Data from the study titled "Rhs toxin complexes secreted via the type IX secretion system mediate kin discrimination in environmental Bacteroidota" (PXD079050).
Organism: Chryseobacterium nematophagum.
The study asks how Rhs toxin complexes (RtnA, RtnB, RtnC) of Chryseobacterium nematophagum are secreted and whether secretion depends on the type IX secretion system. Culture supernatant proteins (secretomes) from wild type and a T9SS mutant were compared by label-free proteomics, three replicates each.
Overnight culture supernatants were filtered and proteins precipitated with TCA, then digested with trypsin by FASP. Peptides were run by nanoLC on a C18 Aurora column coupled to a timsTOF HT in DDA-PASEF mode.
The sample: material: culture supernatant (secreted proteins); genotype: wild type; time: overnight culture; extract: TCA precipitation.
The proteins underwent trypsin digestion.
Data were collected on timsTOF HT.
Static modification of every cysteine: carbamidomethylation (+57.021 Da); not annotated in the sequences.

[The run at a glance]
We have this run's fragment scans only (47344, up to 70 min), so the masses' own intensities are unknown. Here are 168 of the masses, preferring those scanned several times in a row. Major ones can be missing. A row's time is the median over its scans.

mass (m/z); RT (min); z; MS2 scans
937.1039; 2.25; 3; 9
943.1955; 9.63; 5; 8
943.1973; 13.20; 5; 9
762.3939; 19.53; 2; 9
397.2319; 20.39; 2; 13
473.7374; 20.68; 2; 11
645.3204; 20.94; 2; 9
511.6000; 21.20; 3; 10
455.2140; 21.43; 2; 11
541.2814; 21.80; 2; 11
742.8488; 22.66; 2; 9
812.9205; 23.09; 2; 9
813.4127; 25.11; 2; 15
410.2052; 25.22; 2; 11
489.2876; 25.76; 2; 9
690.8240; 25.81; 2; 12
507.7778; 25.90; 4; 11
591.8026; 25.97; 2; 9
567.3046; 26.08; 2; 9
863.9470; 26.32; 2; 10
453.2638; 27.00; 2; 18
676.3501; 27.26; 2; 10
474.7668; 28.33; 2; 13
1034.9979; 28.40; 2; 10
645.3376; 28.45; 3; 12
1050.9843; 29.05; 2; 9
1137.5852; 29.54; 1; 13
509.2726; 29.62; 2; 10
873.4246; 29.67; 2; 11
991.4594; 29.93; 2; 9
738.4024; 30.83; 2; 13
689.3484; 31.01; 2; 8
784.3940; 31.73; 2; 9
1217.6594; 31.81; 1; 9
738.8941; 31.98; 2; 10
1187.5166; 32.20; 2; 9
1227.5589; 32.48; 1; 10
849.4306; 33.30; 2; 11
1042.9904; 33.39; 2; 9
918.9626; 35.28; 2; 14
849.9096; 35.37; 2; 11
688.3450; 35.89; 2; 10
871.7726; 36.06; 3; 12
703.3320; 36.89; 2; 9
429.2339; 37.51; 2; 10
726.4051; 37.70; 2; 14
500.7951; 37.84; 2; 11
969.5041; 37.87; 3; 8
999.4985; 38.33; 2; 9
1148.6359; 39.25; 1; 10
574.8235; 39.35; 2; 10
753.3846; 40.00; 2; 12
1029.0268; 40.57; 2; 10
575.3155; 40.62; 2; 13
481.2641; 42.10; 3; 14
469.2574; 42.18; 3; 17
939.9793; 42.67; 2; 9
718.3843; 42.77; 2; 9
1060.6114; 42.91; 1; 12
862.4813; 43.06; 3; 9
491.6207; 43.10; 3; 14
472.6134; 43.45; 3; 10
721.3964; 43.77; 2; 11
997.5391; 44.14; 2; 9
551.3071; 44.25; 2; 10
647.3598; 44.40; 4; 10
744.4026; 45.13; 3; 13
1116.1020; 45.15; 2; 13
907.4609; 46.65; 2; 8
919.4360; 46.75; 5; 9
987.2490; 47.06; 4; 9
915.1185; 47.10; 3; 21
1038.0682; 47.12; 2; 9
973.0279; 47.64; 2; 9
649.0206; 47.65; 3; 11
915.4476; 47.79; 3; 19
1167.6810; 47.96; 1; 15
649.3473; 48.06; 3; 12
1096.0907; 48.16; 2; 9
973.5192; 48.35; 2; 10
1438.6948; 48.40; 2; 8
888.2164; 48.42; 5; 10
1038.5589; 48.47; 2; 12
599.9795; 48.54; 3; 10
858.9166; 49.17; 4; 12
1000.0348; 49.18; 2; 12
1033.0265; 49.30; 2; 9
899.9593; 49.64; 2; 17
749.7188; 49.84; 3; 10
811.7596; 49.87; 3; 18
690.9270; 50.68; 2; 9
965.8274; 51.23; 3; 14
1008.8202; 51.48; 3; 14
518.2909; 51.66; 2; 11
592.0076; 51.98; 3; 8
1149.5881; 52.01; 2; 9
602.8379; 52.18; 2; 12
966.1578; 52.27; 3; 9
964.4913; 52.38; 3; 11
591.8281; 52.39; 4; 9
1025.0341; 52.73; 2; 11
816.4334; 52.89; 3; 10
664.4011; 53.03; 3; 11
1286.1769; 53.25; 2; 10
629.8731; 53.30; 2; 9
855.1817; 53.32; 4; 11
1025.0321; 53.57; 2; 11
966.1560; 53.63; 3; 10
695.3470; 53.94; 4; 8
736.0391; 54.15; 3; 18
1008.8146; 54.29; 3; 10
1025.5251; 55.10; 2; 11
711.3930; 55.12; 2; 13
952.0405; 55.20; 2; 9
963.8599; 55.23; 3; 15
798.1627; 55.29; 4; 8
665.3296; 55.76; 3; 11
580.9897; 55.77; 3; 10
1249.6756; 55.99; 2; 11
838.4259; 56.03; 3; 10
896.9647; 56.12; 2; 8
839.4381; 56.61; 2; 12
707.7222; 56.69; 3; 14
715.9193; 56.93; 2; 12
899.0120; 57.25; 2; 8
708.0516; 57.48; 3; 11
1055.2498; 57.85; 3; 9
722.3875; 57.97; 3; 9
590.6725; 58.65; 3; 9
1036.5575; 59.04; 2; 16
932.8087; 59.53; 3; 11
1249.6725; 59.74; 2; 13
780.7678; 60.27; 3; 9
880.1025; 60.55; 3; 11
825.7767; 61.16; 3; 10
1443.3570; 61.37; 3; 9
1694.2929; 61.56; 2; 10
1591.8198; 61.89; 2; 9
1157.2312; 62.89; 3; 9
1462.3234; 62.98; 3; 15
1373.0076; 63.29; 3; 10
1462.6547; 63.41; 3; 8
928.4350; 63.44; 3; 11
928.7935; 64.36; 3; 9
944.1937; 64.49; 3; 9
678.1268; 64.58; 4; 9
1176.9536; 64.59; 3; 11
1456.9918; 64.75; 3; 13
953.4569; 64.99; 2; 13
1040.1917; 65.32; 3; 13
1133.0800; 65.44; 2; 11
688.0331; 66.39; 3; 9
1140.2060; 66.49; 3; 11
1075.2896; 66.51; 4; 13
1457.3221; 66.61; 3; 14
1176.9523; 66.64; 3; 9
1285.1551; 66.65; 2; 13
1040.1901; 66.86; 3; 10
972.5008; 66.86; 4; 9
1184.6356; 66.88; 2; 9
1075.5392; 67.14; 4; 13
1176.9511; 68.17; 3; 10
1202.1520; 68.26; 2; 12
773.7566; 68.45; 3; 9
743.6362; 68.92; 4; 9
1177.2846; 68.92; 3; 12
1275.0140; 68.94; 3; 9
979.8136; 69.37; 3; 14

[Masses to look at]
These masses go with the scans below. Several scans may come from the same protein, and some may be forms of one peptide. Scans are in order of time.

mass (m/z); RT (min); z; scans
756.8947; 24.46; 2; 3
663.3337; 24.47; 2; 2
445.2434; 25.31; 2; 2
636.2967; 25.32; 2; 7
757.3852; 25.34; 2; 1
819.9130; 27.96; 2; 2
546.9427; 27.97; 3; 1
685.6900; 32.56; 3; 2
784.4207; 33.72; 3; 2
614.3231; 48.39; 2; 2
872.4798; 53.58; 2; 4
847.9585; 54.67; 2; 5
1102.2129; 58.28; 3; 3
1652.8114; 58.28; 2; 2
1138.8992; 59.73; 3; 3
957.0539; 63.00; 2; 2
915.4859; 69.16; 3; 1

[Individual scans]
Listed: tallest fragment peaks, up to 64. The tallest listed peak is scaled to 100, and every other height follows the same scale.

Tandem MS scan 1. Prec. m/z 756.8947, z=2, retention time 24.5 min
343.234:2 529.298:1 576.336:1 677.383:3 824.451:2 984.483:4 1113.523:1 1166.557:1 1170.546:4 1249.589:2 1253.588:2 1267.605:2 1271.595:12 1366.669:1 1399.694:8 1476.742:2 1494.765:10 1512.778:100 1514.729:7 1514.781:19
Ion assignments: 1512.778 is prec+ | 1271.595 is y11+ | 1399.694 is y12+ | 1170.546 is y10+ | 984.483 is y8+ | 677.383 is y6+ | 824.451 is y7+ | 1249.589 is b11-H2O+ | 1253.588 is y11-H2O+ | 343.234 is b3+ | 1267.605 is b11+ | 576.336 is y5+ | 529.298 is b5+ | 1113.523 is y9+ | 1166.557 is b10+ | 1366.669 is b12+
Proposed sequence: LKTGECFTTQTVK
Confidence: confident, 99%

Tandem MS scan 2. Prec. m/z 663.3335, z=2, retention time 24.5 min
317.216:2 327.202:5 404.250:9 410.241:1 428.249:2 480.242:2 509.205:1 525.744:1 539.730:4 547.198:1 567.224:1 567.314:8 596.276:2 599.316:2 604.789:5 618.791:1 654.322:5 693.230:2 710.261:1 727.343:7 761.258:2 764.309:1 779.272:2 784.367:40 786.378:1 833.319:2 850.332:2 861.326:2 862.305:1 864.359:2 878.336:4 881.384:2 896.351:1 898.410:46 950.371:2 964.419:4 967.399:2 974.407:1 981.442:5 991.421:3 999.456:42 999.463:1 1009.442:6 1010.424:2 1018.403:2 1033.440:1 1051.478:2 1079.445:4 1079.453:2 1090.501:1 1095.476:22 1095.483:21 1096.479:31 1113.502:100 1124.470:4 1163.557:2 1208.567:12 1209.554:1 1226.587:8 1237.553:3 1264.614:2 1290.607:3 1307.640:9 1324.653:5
Ion assignments: 1113.502 is y10+ | 898.410 is y8+ | 999.456 is y9+ | 784.367 is y7+ | 1096.479 is y10-NH3+ | 1095.483 is y10-H2O+ | 1208.567 is y11-H2O+ | 404.250 is y4+ | 1226.587 is y11+ | 567.314 is y5+ | 727.343 is y6+ | 1009.442 is b9+ | 604.789 is y11-H2O++ | 981.442 is y9-H2O+ | 654.322 is prec-H2O++ | 327.202 is b3+ | 991.421 is b9-H2O+ | 317.216 is y3+ | 881.384 is y8-NH3+ | 428.249 is b4+ | 599.316 is b6+ | 1209.554 is y11-NH3+ | 410.241 is b4-H2O+ | 1090.501 is b10-H2O+
Proposed sequence: VINTNGCYSVAK
Confidence: confident, 99%

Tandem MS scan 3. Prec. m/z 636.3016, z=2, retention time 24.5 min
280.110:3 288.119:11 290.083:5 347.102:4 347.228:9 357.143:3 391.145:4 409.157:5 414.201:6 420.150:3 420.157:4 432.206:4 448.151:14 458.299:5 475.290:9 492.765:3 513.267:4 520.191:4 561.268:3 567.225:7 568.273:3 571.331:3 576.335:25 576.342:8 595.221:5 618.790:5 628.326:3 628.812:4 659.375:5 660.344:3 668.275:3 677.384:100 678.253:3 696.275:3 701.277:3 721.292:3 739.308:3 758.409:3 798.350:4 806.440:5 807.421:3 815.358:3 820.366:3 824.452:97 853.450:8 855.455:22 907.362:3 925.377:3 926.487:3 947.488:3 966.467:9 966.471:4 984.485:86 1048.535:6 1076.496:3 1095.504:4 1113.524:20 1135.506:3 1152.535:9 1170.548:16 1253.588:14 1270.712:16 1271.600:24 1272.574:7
Against scan 1, the neutral mass is about 241.19 Da lighter. Recurring here: scan 1's y5+, y6+, y7+, y8+, y9+ and y10+. Moved by the same mass: that scan's b5+ to 288.119 (b3+ here), b10+ to 925.377 (b8+ here).
Ion assignments: 677.384 is y6+ | 824.452 is y7+ | 984.485 is y8+ | 576.335 is y5+ | 1271.600 is prec+ | 1113.524 is y9+ | 1170.548 is y10+ | 448.151 is b4+ | 288.119 is b3+ | 347.228 is y3+ | 475.290 is y4+ | 1152.535 is y10-H2O+ | 567.225 is a5+ | 409.157 is int CFT | 595.221 is b5+ | 659.375 is y6-H2O+ | 290.083 is int EC | 806.440 is y7-H2O+ | 966.471 is y8-H2O+ | 1095.504 is y9-H2O+ | 420.157 is a4+ | 347.102 is int GEC | 391.145 is int CFT-H2O | 432.206 is int TTQT | 907.362 is b8-H2O+ | 678.253 is b6-H2O+ | 925.377 is b8+ | 668.275 is a6+ | 696.275 is b6+ | 807.421 is y7-NH3+
Proposed sequence: TGECFTTQTVK
Confidence: confident, 99%

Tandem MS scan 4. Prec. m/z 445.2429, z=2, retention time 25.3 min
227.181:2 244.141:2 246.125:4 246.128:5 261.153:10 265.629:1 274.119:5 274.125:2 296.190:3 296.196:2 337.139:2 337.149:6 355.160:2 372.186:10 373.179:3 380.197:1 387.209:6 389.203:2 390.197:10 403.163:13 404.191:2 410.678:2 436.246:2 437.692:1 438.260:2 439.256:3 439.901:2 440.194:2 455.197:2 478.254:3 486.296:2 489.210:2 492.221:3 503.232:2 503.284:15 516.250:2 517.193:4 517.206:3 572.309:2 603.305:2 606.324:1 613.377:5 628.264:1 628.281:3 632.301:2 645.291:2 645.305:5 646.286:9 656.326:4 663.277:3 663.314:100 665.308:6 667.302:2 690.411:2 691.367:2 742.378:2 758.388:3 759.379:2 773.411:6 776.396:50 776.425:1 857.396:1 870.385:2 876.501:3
Ion assignments: 663.314 is y5+ | 776.396 is y6+ | 503.284 is y4+ | 403.163 is int CIE | 261.153 is y2+ | 372.186 is y3-H2O+ | 390.197 is y3+ | 646.286 is y5-NH3+ | 387.209 is b3+ | 645.305 is y5-H2O+ | 373.179 is y3-NH3+ | 517.206 is int CIEN | 758.388 is y6-H2O+ | 516.250 is int ICIE | 436.246 is prec-H2O++ | 759.379 is y6-NH3+
Proposed sequence: IICIENK
Confidence: confident, 99%

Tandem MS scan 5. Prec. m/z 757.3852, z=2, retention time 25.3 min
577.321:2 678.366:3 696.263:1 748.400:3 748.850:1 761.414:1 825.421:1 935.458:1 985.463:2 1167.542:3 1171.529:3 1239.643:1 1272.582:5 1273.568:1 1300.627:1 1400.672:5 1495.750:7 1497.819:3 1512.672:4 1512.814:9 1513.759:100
Compared with scan 1, the neutral mass is about 0.98 Da heavier. Shifted by that mass: scan 1's b10+ to 1167.542, y5+ to 577.321, y6+ to 678.366, y7+ to 825.421, y8+ to 985.463.
Ion assignments: 1513.759 is prec+ | 1272.582 is y11+ | 1400.672 is y12+ | 1171.529 is y10+ | 678.366 is y6+ | 1167.542 is b10+ | 985.463 is y8+ | 577.321 is y5+ | 825.421 is y7+
Proposed sequence: LKTGECFTTQ(+0.98)TVK
Confidence: fairly confident, 95%

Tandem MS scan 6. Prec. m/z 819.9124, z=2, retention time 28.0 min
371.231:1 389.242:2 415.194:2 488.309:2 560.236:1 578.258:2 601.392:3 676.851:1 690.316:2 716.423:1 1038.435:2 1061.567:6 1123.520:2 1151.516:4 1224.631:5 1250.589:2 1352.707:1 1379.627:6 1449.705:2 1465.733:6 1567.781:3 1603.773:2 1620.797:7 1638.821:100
Ion assignments: 1638.821 is prec+ | 1061.567 is y9+ | 1379.627 is b12+ | 1224.631 is y10+ | 1151.516 is b10+ | 1567.781 is y13+ | 601.392 is y5+ | 1250.589 is b11+ | 415.194 is b4+ | 1038.435 is b9+ | 1449.705 is y12-NH3+ | 389.242 is y3+ | 690.316 is b12++ | 488.309 is y4+ | 578.258 is b5+ | 1123.520 is a10+ | 371.231 is y3-H2O+ | 676.851 is y11++ | 716.423 is y6+
Proposed sequence: ATNQYGCKDIVEIK
Confidence: confident, 99%

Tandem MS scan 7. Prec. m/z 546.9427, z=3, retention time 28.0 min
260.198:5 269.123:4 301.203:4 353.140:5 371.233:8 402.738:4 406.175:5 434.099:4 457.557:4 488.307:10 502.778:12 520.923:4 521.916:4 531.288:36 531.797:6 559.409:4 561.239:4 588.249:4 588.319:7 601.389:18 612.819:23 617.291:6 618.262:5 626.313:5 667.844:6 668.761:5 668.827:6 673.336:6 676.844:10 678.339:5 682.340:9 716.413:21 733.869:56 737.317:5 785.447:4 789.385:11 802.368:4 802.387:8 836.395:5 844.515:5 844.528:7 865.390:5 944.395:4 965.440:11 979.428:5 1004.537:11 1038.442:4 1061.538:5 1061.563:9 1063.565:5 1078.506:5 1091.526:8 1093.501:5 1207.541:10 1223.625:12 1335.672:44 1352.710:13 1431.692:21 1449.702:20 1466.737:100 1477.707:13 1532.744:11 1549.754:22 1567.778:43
The same neutral mass as scan 6, at another charge and at about the same time. Shared peaks include scan 6's b9+, y4+, y5+, y6+, y9+, y11++ and y13+.
Ion assignments: 1466.737 is y12+ | 733.869 is y12++ | 1335.672 is y11-NH3+ | 1567.778 is y13+ | 531.288 is y9++ | 612.819 is y10++ | 1549.754 is y13-H2O+ | 716.413 is y6+ | 1449.702 is y12-NH3+ | 601.389 is y5+ | 1352.710 is y11+ | 502.778 is y8++ | 1004.537 is y8+ | 488.307 is y4+ | 676.844 is y11++ | 1061.563 is y9+ | 371.233 is y3-H2O+ | 667.844 is y11-H2O++ | 617.291 is b11-NH3++ | 844.515 is y7+ | 618.262 is b6-NH3+ | 260.198 is y2+ | 406.175 is int NQY | 269.123 is b3-H2O+ | 1038.442 is b9+ | 301.203 is y5++ | 561.239 is b5-NH3+
Proposed sequence: ATNQYGCKDIVEIK
Confidence: confident, 99%

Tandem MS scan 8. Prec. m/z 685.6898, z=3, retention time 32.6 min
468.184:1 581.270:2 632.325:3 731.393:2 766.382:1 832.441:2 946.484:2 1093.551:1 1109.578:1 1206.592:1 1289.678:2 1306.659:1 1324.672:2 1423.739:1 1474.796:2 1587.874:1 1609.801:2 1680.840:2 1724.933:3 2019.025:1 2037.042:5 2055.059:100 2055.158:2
Ion assignments: 2055.059 is prec+ | 1724.933 is y16+ | 632.325 is y6+ | 731.393 is y7+ | 1609.801 is b16+ | 1474.796 is y14+ | 946.484 is y9+ | 581.270 is b6+ | 1680.840 is b17+ | 1289.678 is y12+ | 832.441 is y8+ | 1324.672 is b13+ | 1109.578 is b11+ | 1587.874 is y15+ | 1423.739 is b14+ | 1206.592 is b12-NH3+ | 468.184 is b5+ | 766.382 is b8+ | 1306.659 is b13-H2O+ | 1093.551 is y10+
Proposed sequence: GGSEHLGKPVFNTVADAVEK
Confidence: confident, 99%

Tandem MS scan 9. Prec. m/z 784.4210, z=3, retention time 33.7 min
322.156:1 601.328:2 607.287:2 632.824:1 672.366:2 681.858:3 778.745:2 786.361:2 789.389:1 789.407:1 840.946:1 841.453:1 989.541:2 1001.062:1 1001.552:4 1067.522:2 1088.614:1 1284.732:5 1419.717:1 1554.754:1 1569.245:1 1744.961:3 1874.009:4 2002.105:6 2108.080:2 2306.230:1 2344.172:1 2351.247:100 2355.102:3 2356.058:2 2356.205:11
Ion assignments: 2351.247 is prec+ | 2002.105 is y20+ | 1284.732 is y13+ | 1874.009 is y19+ | 1001.552 is y20++ | 1744.961 is y18+ | 681.858 is b12++ | 989.541 is y10+ | 2108.080 is b20+ | 672.366 is y7+ | 1067.522 is b9+ | 607.287 is b4+ | 778.745 is prec-NH3+++ | 601.328 is y6+ | 1088.614 is y11+ | 1419.717 is b13+ | 322.156 is a2+
Proposed sequence: WYKESGSTKPVVGFIAGQTAPK
Confidence: fairly confident, 90%

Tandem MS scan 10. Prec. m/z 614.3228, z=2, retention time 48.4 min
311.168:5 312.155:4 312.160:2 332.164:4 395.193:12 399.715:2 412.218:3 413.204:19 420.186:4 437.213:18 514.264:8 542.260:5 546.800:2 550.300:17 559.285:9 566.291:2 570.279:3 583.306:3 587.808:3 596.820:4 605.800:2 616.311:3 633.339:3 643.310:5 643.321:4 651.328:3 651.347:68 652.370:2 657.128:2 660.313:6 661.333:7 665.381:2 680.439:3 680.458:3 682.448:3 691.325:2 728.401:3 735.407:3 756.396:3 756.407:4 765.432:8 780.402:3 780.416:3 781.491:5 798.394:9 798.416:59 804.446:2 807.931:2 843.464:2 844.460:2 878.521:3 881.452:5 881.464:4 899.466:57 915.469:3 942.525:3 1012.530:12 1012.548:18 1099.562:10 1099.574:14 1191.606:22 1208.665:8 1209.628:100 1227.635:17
Ion assignments: 651.347 is y5+ | 798.416 is y6+ | 899.466 is y7+ | 413.204 is b4-NH3+ | 1012.548 is y8+ | 437.213 is y3+ | 1227.635 is prec+ | 550.300 is y4+ | 1099.574 is y9+ | 559.285 is b5-H2O+ | 881.452 is y7-H2O+ | 311.168 is b3-H2O+ | 420.186 is y3-NH3+ | 312.155 is b3-NH3+ | 633.339 is y5-H2O+ | 412.218 is b4-H2O+ | 780.402 is y6-H2O+ | 399.715 is y6++
Proposed sequence: QSLTFTIFDR
Confidence: confident, 99%

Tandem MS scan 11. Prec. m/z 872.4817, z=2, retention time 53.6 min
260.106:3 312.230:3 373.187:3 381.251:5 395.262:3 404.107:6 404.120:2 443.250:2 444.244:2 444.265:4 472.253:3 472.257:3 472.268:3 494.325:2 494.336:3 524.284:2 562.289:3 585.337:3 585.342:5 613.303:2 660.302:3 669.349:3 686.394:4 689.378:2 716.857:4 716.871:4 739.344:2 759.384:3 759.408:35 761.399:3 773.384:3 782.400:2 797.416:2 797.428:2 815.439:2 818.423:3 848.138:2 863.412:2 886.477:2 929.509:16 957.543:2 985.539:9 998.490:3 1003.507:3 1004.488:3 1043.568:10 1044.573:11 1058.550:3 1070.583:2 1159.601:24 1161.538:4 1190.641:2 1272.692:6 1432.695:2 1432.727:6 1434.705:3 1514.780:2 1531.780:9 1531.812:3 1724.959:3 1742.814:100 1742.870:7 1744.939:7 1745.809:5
Ion assignments: 759.408 is y7+ | 1159.601 is y11+ | 929.509 is y9+ | 985.539 is b9+ | 1531.780 is y14+ | 1272.692 is y12+ | 1432.727 is y13+ | 381.251 is int IPVA | 585.342 is b5+ | 444.265 is a4+ | 716.857 is y13++ | 686.394 is b6+ | 312.230 is b3+ | 1058.550 is y10+ | 373.187 is int IVC | 472.257 is b4+ | 1514.780 is y14-NH3+ | 797.428 is b7-H2O+ | 613.303 is int PVADMV | 815.439 is b7+ | 957.543 is a9+
Proposed sequence: VIVCITEGIPVADMVK
Confidence: fairly confident, 90%

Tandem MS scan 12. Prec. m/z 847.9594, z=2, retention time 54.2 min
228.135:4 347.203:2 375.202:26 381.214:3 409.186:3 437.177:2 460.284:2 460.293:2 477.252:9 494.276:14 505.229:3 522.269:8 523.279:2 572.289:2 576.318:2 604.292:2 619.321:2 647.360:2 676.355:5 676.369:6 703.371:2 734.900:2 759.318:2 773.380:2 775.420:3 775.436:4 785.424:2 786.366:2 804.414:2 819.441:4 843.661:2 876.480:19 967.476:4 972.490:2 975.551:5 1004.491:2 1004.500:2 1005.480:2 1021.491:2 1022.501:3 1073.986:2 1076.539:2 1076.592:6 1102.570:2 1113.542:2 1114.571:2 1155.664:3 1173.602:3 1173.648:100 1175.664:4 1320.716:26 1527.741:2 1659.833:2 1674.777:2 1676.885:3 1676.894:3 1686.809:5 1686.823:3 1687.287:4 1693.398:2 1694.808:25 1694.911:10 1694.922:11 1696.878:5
Ion assignments: 1173.648 is y11+ | 375.202 is b3+ | 1320.716 is y12+ | 876.480 is y8+ | 494.276 is a4+ | 1694.911 is prec+ | 522.269 is b4+ | 676.369 is y6+ | 1076.592 is y10+ | 975.551 is y9+ | 228.135 is b2+ | 819.441 is b7+ | 775.436 is y7+ | 409.186 is int NFF | 460.284 is y4+ | 347.203 is a3+ | 619.321 is b5+
Proposed sequence: LNFFPTVTVTDATLR
Confidence: confident, 99%

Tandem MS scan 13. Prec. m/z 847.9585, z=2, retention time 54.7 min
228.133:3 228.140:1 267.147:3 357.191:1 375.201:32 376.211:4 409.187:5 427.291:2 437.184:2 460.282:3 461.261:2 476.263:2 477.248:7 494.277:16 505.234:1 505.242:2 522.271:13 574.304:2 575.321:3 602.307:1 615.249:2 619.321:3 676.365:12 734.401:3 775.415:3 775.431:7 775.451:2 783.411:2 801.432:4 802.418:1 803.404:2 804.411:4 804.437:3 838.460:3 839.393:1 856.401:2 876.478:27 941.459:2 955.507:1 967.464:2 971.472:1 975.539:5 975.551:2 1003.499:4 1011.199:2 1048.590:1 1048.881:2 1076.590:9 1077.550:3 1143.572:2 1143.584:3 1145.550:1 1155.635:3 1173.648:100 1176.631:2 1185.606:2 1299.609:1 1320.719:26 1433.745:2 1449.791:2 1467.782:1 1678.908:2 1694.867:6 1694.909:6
Same precursor as scan 12 and at about the same time. Recurring here: scan 12's y4+, y6+, y7+, y8+, y9+, y10+, y11+ and y12+.
Ion assignments: 1173.648 is y11+ | 375.201 is b3+ | 876.478 is y8+ | 1320.719 is y12+ | 494.277 is a4+ | 522.271 is b4+ | 676.365 is y6+ | 1076.590 is y10+ | 775.431 is y7+ | 1694.909 is prec+ | 409.187 is int NFF | 801.432 is b7-H2O+ | 228.133 is b2+ | 734.401 is y13++ | 1155.635 is y11-H2O+ | 619.321 is b5+ | 460.282 is y4+ | 575.321 is y5+ | 975.551 is y9+ | 1449.791 is y13-H2O+ | 505.242 is b4-NH3+ | 602.307 is b5-NH3+ | 802.418 is b7-NH3+ | 1467.782 is y13+ | 357.191 is b3-H2O+
Proposed sequence: LNFFPTVTVTDATLR
Confidence: confident, 99%

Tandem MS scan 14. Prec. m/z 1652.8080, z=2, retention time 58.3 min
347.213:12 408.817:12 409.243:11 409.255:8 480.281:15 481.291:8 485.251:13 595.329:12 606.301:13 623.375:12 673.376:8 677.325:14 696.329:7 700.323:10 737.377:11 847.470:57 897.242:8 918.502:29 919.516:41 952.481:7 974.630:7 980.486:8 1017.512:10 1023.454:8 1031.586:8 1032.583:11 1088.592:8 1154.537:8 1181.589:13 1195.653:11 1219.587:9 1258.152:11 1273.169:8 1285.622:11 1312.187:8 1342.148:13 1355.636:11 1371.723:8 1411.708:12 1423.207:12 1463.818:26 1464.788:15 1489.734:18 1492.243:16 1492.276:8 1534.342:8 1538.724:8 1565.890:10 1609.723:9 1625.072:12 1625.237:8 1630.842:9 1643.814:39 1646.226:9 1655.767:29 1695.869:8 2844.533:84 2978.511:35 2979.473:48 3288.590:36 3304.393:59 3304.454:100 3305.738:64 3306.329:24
Ion assignments: 847.470 is y8+ | 1643.814 is prec-H2O++ | 2978.511 is y29+ | 918.502 is y9+ | 1463.818 is y14+ | 1489.734 is y29++ | 480.281 is y4+ | 677.325 is b6-H2O+ | 606.301 is b5-H2O+ | 409.243 is y3+ | 1017.512 is y19-H2O++ | 1609.723 is b15+ | 980.486 is b9+ | 1695.869 is y16+ | 1031.586 is y10+ | 952.481 is a9+
Proposed sequence: YYPSLADAVDGTNEIMTPATYIAPNGVAYVK
Confidence: fairly confident, 90%

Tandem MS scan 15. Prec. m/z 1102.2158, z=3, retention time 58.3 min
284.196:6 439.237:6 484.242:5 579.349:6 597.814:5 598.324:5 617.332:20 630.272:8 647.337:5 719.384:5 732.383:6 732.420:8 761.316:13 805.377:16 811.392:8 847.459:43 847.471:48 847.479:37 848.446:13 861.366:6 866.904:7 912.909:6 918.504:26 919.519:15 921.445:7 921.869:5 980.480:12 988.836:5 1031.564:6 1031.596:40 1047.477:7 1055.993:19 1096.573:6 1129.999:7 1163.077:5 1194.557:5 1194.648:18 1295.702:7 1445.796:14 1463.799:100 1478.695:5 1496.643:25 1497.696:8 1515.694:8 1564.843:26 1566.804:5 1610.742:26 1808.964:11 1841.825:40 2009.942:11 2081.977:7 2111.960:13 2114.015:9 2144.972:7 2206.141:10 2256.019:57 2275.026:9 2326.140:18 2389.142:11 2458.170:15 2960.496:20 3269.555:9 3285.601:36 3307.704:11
The same neutral mass as scan 14, in a different charge state and at about the same time. Shared peaks include that scan's b9+, y8+, y9+, y10+ and y14+.
Ion assignments: 1463.799 is y14+ | 2256.019 is b21-H2O+ | 847.471 is y8+ | 1031.596 is y10+ | 1841.825 is b17+ | 918.504 is y9+ | 1564.843 is y15+ | 1496.643 is b14+ | 2960.496 is y29-H2O+ | 617.332 is int PATYIA | 1194.648 is y11+ | 2458.170 is b23+ | 1445.796 is y14-H2O+ | 848.446 is y16++ | 980.480 is b9+ | 2009.942 is b19+ | 1808.964 is y17+ | 1295.702 is y12+ | 1096.573 is y21-H2O++ | 579.349 is y5+ | 484.242 is int PSLAD | 1163.077 is y22++
Proposed sequence: YYPSLADAVDGTNEIMTPATYIAPNGVAYVK
Confidence: fairly confident, 90%

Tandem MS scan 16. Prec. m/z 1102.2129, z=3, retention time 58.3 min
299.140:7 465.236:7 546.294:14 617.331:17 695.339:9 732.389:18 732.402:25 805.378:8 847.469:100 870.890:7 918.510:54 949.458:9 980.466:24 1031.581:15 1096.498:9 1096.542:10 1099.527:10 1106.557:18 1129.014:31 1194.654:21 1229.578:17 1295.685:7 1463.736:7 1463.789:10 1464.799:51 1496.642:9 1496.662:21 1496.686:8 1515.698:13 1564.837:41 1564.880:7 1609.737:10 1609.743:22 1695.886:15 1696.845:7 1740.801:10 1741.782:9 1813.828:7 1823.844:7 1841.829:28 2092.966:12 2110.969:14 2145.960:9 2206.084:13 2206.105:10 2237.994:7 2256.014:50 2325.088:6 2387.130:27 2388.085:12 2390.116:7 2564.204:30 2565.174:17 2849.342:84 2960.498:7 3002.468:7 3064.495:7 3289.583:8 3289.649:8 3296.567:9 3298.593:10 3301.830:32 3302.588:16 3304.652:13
Same precursor as scan 15 and at about the same time. Shared peaks include that scan's b17+, y8+, y9+, y10+, y11+, y12+, y14+ and y15+.
Ion assignments: 847.469 is y8+ | 918.510 is y9+ | 2256.014 is b21-H2O+ | 1564.837 is y15+ | 1841.829 is b17+ | 2387.130 is b22+ | 732.402 is y14++ | 980.466 is b9+ | 1496.662 is b14+ | 1194.654 is y11+ | 617.331 is int PATYIA | 1695.886 is y16+ | 1031.581 is y10+ | 546.294 is int PATYI | 2110.969 is b20+ | 2092.966 is b20-H2O+ | 1096.542 is prec-NH3+++ | 1463.789 is y14+ | 1740.801 is b16+ | 1609.737 is b15+ | 695.339 is b6+ | 1813.828 is a17+ | 1823.844 is b17-H2O+ | 299.140 is a2+ | 2960.498 is y29-H2O+ | 1295.685 is y12+
Proposed sequence: YYPSLADAVDGTNEIMTPATYIAPNGVAYVK
Confidence: fairly confident, 90%

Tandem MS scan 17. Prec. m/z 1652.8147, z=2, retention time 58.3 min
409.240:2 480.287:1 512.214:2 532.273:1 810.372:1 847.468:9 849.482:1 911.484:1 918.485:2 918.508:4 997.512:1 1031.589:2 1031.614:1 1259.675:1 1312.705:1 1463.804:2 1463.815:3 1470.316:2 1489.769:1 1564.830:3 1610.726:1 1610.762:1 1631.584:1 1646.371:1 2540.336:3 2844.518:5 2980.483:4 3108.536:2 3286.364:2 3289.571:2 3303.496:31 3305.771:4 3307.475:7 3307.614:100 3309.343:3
The same neutral mass as scan 16, in a different charge state and at about the same time. The peaks in common include scan 16's y8+, y9+, y10+, y14+ and y15+.
Ion assignments: 847.468 is y8+ | 918.508 is y9+ | 1564.830 is y15+ | 1031.589 is y10+ | 409.240 is y3+ | 1463.804 is y14+ | 480.287 is y4+ | 1489.769 is y29++ | 810.372 is b7+
Proposed sequence: YYPSLADAVDGTNEIMTPATYIAPNGVAYVK
Confidence: fairly confident, 90%

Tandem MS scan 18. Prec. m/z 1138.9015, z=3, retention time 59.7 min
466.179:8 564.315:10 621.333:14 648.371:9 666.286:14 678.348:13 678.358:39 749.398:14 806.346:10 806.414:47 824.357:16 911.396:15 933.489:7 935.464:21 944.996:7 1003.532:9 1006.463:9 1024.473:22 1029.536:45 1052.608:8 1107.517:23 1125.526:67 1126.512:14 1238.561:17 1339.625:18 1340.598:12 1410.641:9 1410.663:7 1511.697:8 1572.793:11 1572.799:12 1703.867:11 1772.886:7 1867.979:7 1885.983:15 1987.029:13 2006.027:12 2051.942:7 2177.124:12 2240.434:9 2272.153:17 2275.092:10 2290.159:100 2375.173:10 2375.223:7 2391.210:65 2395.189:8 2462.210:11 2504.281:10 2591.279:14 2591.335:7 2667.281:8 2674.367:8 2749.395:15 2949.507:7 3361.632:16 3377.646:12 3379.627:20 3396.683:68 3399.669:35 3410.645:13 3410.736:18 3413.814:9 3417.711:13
Ion assignments: 2290.159 is y24+ | 1125.526 is b11+ | 2391.210 is y25+ | 806.414 is y9+ | 678.358 is y7+ | 1107.517 is b11-H2O+ | 1024.473 is b10+ | 935.464 is y10+ | 1339.625 is y14+ | 1238.561 is y13+ | 2272.153 is y24-H2O+ | 824.357 is b8+ | 2749.395 is y29+ | 911.396 is b9+ | 1885.983 is b19-H2O+ | 749.398 is y8+ | 621.333 is y6+ | 2591.279 is b26-H2O+ | 666.286 is b6+ | 1987.029 is b20-H2O+ | 2177.124 is b22+ | 1703.867 is b17+ | 1572.793 is b16-H2O+ | 2462.210 is b25-H2O+ | 2504.281 is y26+ | 2375.173 is b24-H2O+ | 806.346 is b8-H2O+ | 564.315 is y5+ | 1410.641 is y15+ | 1006.463 is b10-H2O+ | 2674.367 is y28-H2O+ | 466.179 is b4+ | 1511.697 is y16+ | 2591.335 is y27+ | 2949.507 is y31+ | 1772.886 is b18-H2O+
Proposed sequence: CSFASLGTSITPPLTGLSLTATDTSEGAGGNGFVK
Confidence: confident, 99%

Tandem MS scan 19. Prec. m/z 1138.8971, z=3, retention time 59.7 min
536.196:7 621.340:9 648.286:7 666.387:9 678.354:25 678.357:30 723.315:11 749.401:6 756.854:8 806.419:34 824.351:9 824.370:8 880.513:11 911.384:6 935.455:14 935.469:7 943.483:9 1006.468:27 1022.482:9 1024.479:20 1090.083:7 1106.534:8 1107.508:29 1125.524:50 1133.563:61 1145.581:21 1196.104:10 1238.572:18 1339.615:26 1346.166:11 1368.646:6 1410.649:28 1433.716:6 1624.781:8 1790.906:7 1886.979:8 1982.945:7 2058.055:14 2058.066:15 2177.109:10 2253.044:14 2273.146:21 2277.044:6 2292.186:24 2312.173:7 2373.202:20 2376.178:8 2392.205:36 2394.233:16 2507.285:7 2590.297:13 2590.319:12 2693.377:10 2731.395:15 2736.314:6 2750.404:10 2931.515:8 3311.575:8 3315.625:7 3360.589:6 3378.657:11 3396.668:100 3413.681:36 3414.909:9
Same precursor as scan 18 and at about the same time. The peaks in common include scan 18's y6+, y7+, y8+, y9+, y10+, y13+, y14+ and y15+.
Ion assignments: 1125.524 is b11+ | 806.419 is y9+ | 678.357 is y7+ | 1107.508 is b11-H2O+ | 1410.649 is y15+ | 1006.468 is b10-H2O+ | 1339.615 is y14+ | 2292.186 is b23+ | 2273.146 is y24-NH3+ | 1145.581 is y24++ | 2373.202 is y25-H2O+ | 1024.479 is b10+ | 1238.572 is y13+ | 2731.395 is y29-H2O+ | 2058.055 is b21-H2O+ | 935.455 is y10+ | 723.315 is b7+ | 2177.109 is b22+ | 1196.104 is y25++ | 1022.482 is y11+ | 621.340 is y6+ | 1624.781 is y17+ | 824.370 is b8+ | 2931.515 is y31-H2O+ | 1790.906 is b18+ | 648.286 is b6-H2O+ | 1982.945 is y21+ | 749.401 is y8+ | 911.384 is b9+
Proposed sequence: CSFASLGTSITPPLTGLSLTATDTSEGAGGNGFVK
Confidence: confident, 99%

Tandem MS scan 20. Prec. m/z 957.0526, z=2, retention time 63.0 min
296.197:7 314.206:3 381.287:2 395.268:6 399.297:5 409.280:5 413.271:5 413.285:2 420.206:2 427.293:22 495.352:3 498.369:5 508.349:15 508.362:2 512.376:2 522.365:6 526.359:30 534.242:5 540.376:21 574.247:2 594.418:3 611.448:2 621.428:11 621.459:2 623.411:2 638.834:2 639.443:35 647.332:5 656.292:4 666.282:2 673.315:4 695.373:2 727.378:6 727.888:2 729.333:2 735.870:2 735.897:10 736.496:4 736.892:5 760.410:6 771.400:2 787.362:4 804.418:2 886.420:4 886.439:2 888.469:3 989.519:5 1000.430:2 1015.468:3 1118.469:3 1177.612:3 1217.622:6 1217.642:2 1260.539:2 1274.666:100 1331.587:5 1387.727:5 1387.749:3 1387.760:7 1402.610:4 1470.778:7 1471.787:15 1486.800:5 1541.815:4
Ion assignments: 1274.666 is y11+ | 639.443 is b6+ | 526.359 is b5+ | 427.293 is b4+ | 508.349 is b5-H2O+ | 621.428 is b6-H2O+ | 296.197 is b3-H2O+ | 409.280 is b4-H2O+ | 1486.800 is y13+ | 399.297 is a4+ | 736.496 is b7+ | 314.206 is b3+ | 1387.749 is y12+ | 1177.612 is y10+ | 611.448 is a6+ | 804.418 is y7+
Proposed sequence: VTLIVLPPIYSNVLEDK
Confidence: fairly confident, 90%

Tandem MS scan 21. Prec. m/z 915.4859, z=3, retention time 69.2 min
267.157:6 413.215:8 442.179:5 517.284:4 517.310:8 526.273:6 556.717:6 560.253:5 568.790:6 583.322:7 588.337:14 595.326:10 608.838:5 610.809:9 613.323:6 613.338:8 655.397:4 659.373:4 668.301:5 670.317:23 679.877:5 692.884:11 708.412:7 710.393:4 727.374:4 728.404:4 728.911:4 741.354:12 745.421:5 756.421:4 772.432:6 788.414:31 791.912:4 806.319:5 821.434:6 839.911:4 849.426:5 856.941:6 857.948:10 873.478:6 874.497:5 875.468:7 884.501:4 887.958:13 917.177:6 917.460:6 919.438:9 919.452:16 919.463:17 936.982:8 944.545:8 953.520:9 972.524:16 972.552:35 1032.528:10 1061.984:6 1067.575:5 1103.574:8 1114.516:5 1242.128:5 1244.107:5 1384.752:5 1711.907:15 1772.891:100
Ion assignments: 1772.891 is y18+ | 972.552 is b10+ | 788.414 is y8+ | 919.452 is y9+ | 588.337 is y6+ | 595.326 is b7-H2O+ | 1032.528 is y10+ | 613.338 is b7+ | 1103.574 is y11+ | 413.215 is b5+ | 708.412 is b8-H2O+ | 873.478 is b9+ | 1384.752 is b14+ | 659.373 is y7+
Proposed sequence: AGANVSIIFVPPAFAADAIMEAAEAGIK
Confidence: fairly confident, 90%

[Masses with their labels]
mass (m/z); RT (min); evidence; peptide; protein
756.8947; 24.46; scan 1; LKTGECFTTQTVK; Gliding motility-associated C-terminal domain-containing protein (A0A3M7LHI1)
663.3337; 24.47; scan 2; VINTNGCYSVAK; Gliding motility-associated C-terminal domain-containing protein (A0A3M7LHI1)
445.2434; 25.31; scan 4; IICIENK; Gliding motility-associated C-terminal domain-containing protein (A0A3M7LHI1)
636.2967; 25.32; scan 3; TGECFTTQTVK; Gliding motility-associated C-terminal domain-containing protein (A0A3M7LHI1)
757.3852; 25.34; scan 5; LKTGECFTTQ(+0.98)TVK; Gliding motility-associated C-terminal domain-containing protein (A0A3M7LHI1)
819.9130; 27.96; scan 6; ATNQYGCKDIVEIK; Gliding motility-associated C-terminal domain-containing protein (A0A3M7LHI1)
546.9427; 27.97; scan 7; ATNQYGCKDIVEIK; Gliding motility-associated C-terminal domain-containing protein (A0A3M7LHI1)
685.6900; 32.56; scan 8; GGSEHLGKPVFNTVADAVEK; sucD
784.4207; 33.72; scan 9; WYKESGSTKPVVGFIAGQTAPK; sucD
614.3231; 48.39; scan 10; QSLTFTIFDR; Gliding motility-associated C-terminal domain-containing protein (A0A3M7LHI1)
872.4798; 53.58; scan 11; VIVCITEGIPVADMVK; sucD
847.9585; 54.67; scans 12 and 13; LNFFPTVTVTDATLR; Gliding motility-associated C-terminal domain-containing protein (A0A3M7LHI1)
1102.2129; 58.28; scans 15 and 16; YYPSLADAVDGTNEIMTPATYIAPNGVAYVK; Gliding motility-associated C-terminal domain-containing protein (A0A3M7LHI1)
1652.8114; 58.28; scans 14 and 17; YYPSLADAVDGTNEIMTPATYIAPNGVAYVK; Gliding motility-associated C-terminal domain-containing protein (A0A3M7LHI1)
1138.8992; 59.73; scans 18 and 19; CSFASLGTSITPPLTGLSLTATDTSEGAGGNGFVK; Gliding motility-associated C-terminal domain-containing protein (A0A3M7LHI1)
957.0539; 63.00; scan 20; VTLIVLPPIYSNVLEDK; Gliding motility-associated C-terminal domain-containing protein (A0A3M7LHI1)
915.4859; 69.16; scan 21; AGANVSIIFVPPAFAADAIMEAAEAGIK; sucD

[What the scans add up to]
- Scans 1, 2, 3, 4, 5, 6, 7, 10, 12, 13, 14, 15, 16, 17, 18, 19 and 20: 10 peptides of Gliding motility-associated C-terminal domain-containing protein (D1632_03320, A0A3M7LHI1). These scans cover residues 109-143, 358-386, 416-482, 517-529 and 628-637 of its 695 residues.
- Scans 8, 9, 11 and 21: 4 peptides of Succinate--CoA ligase [ADP-forming] subunit alpha (sucD, A0A3M7LBH3). These scans cover residues 44-107 and 221-242 of its 293 residues.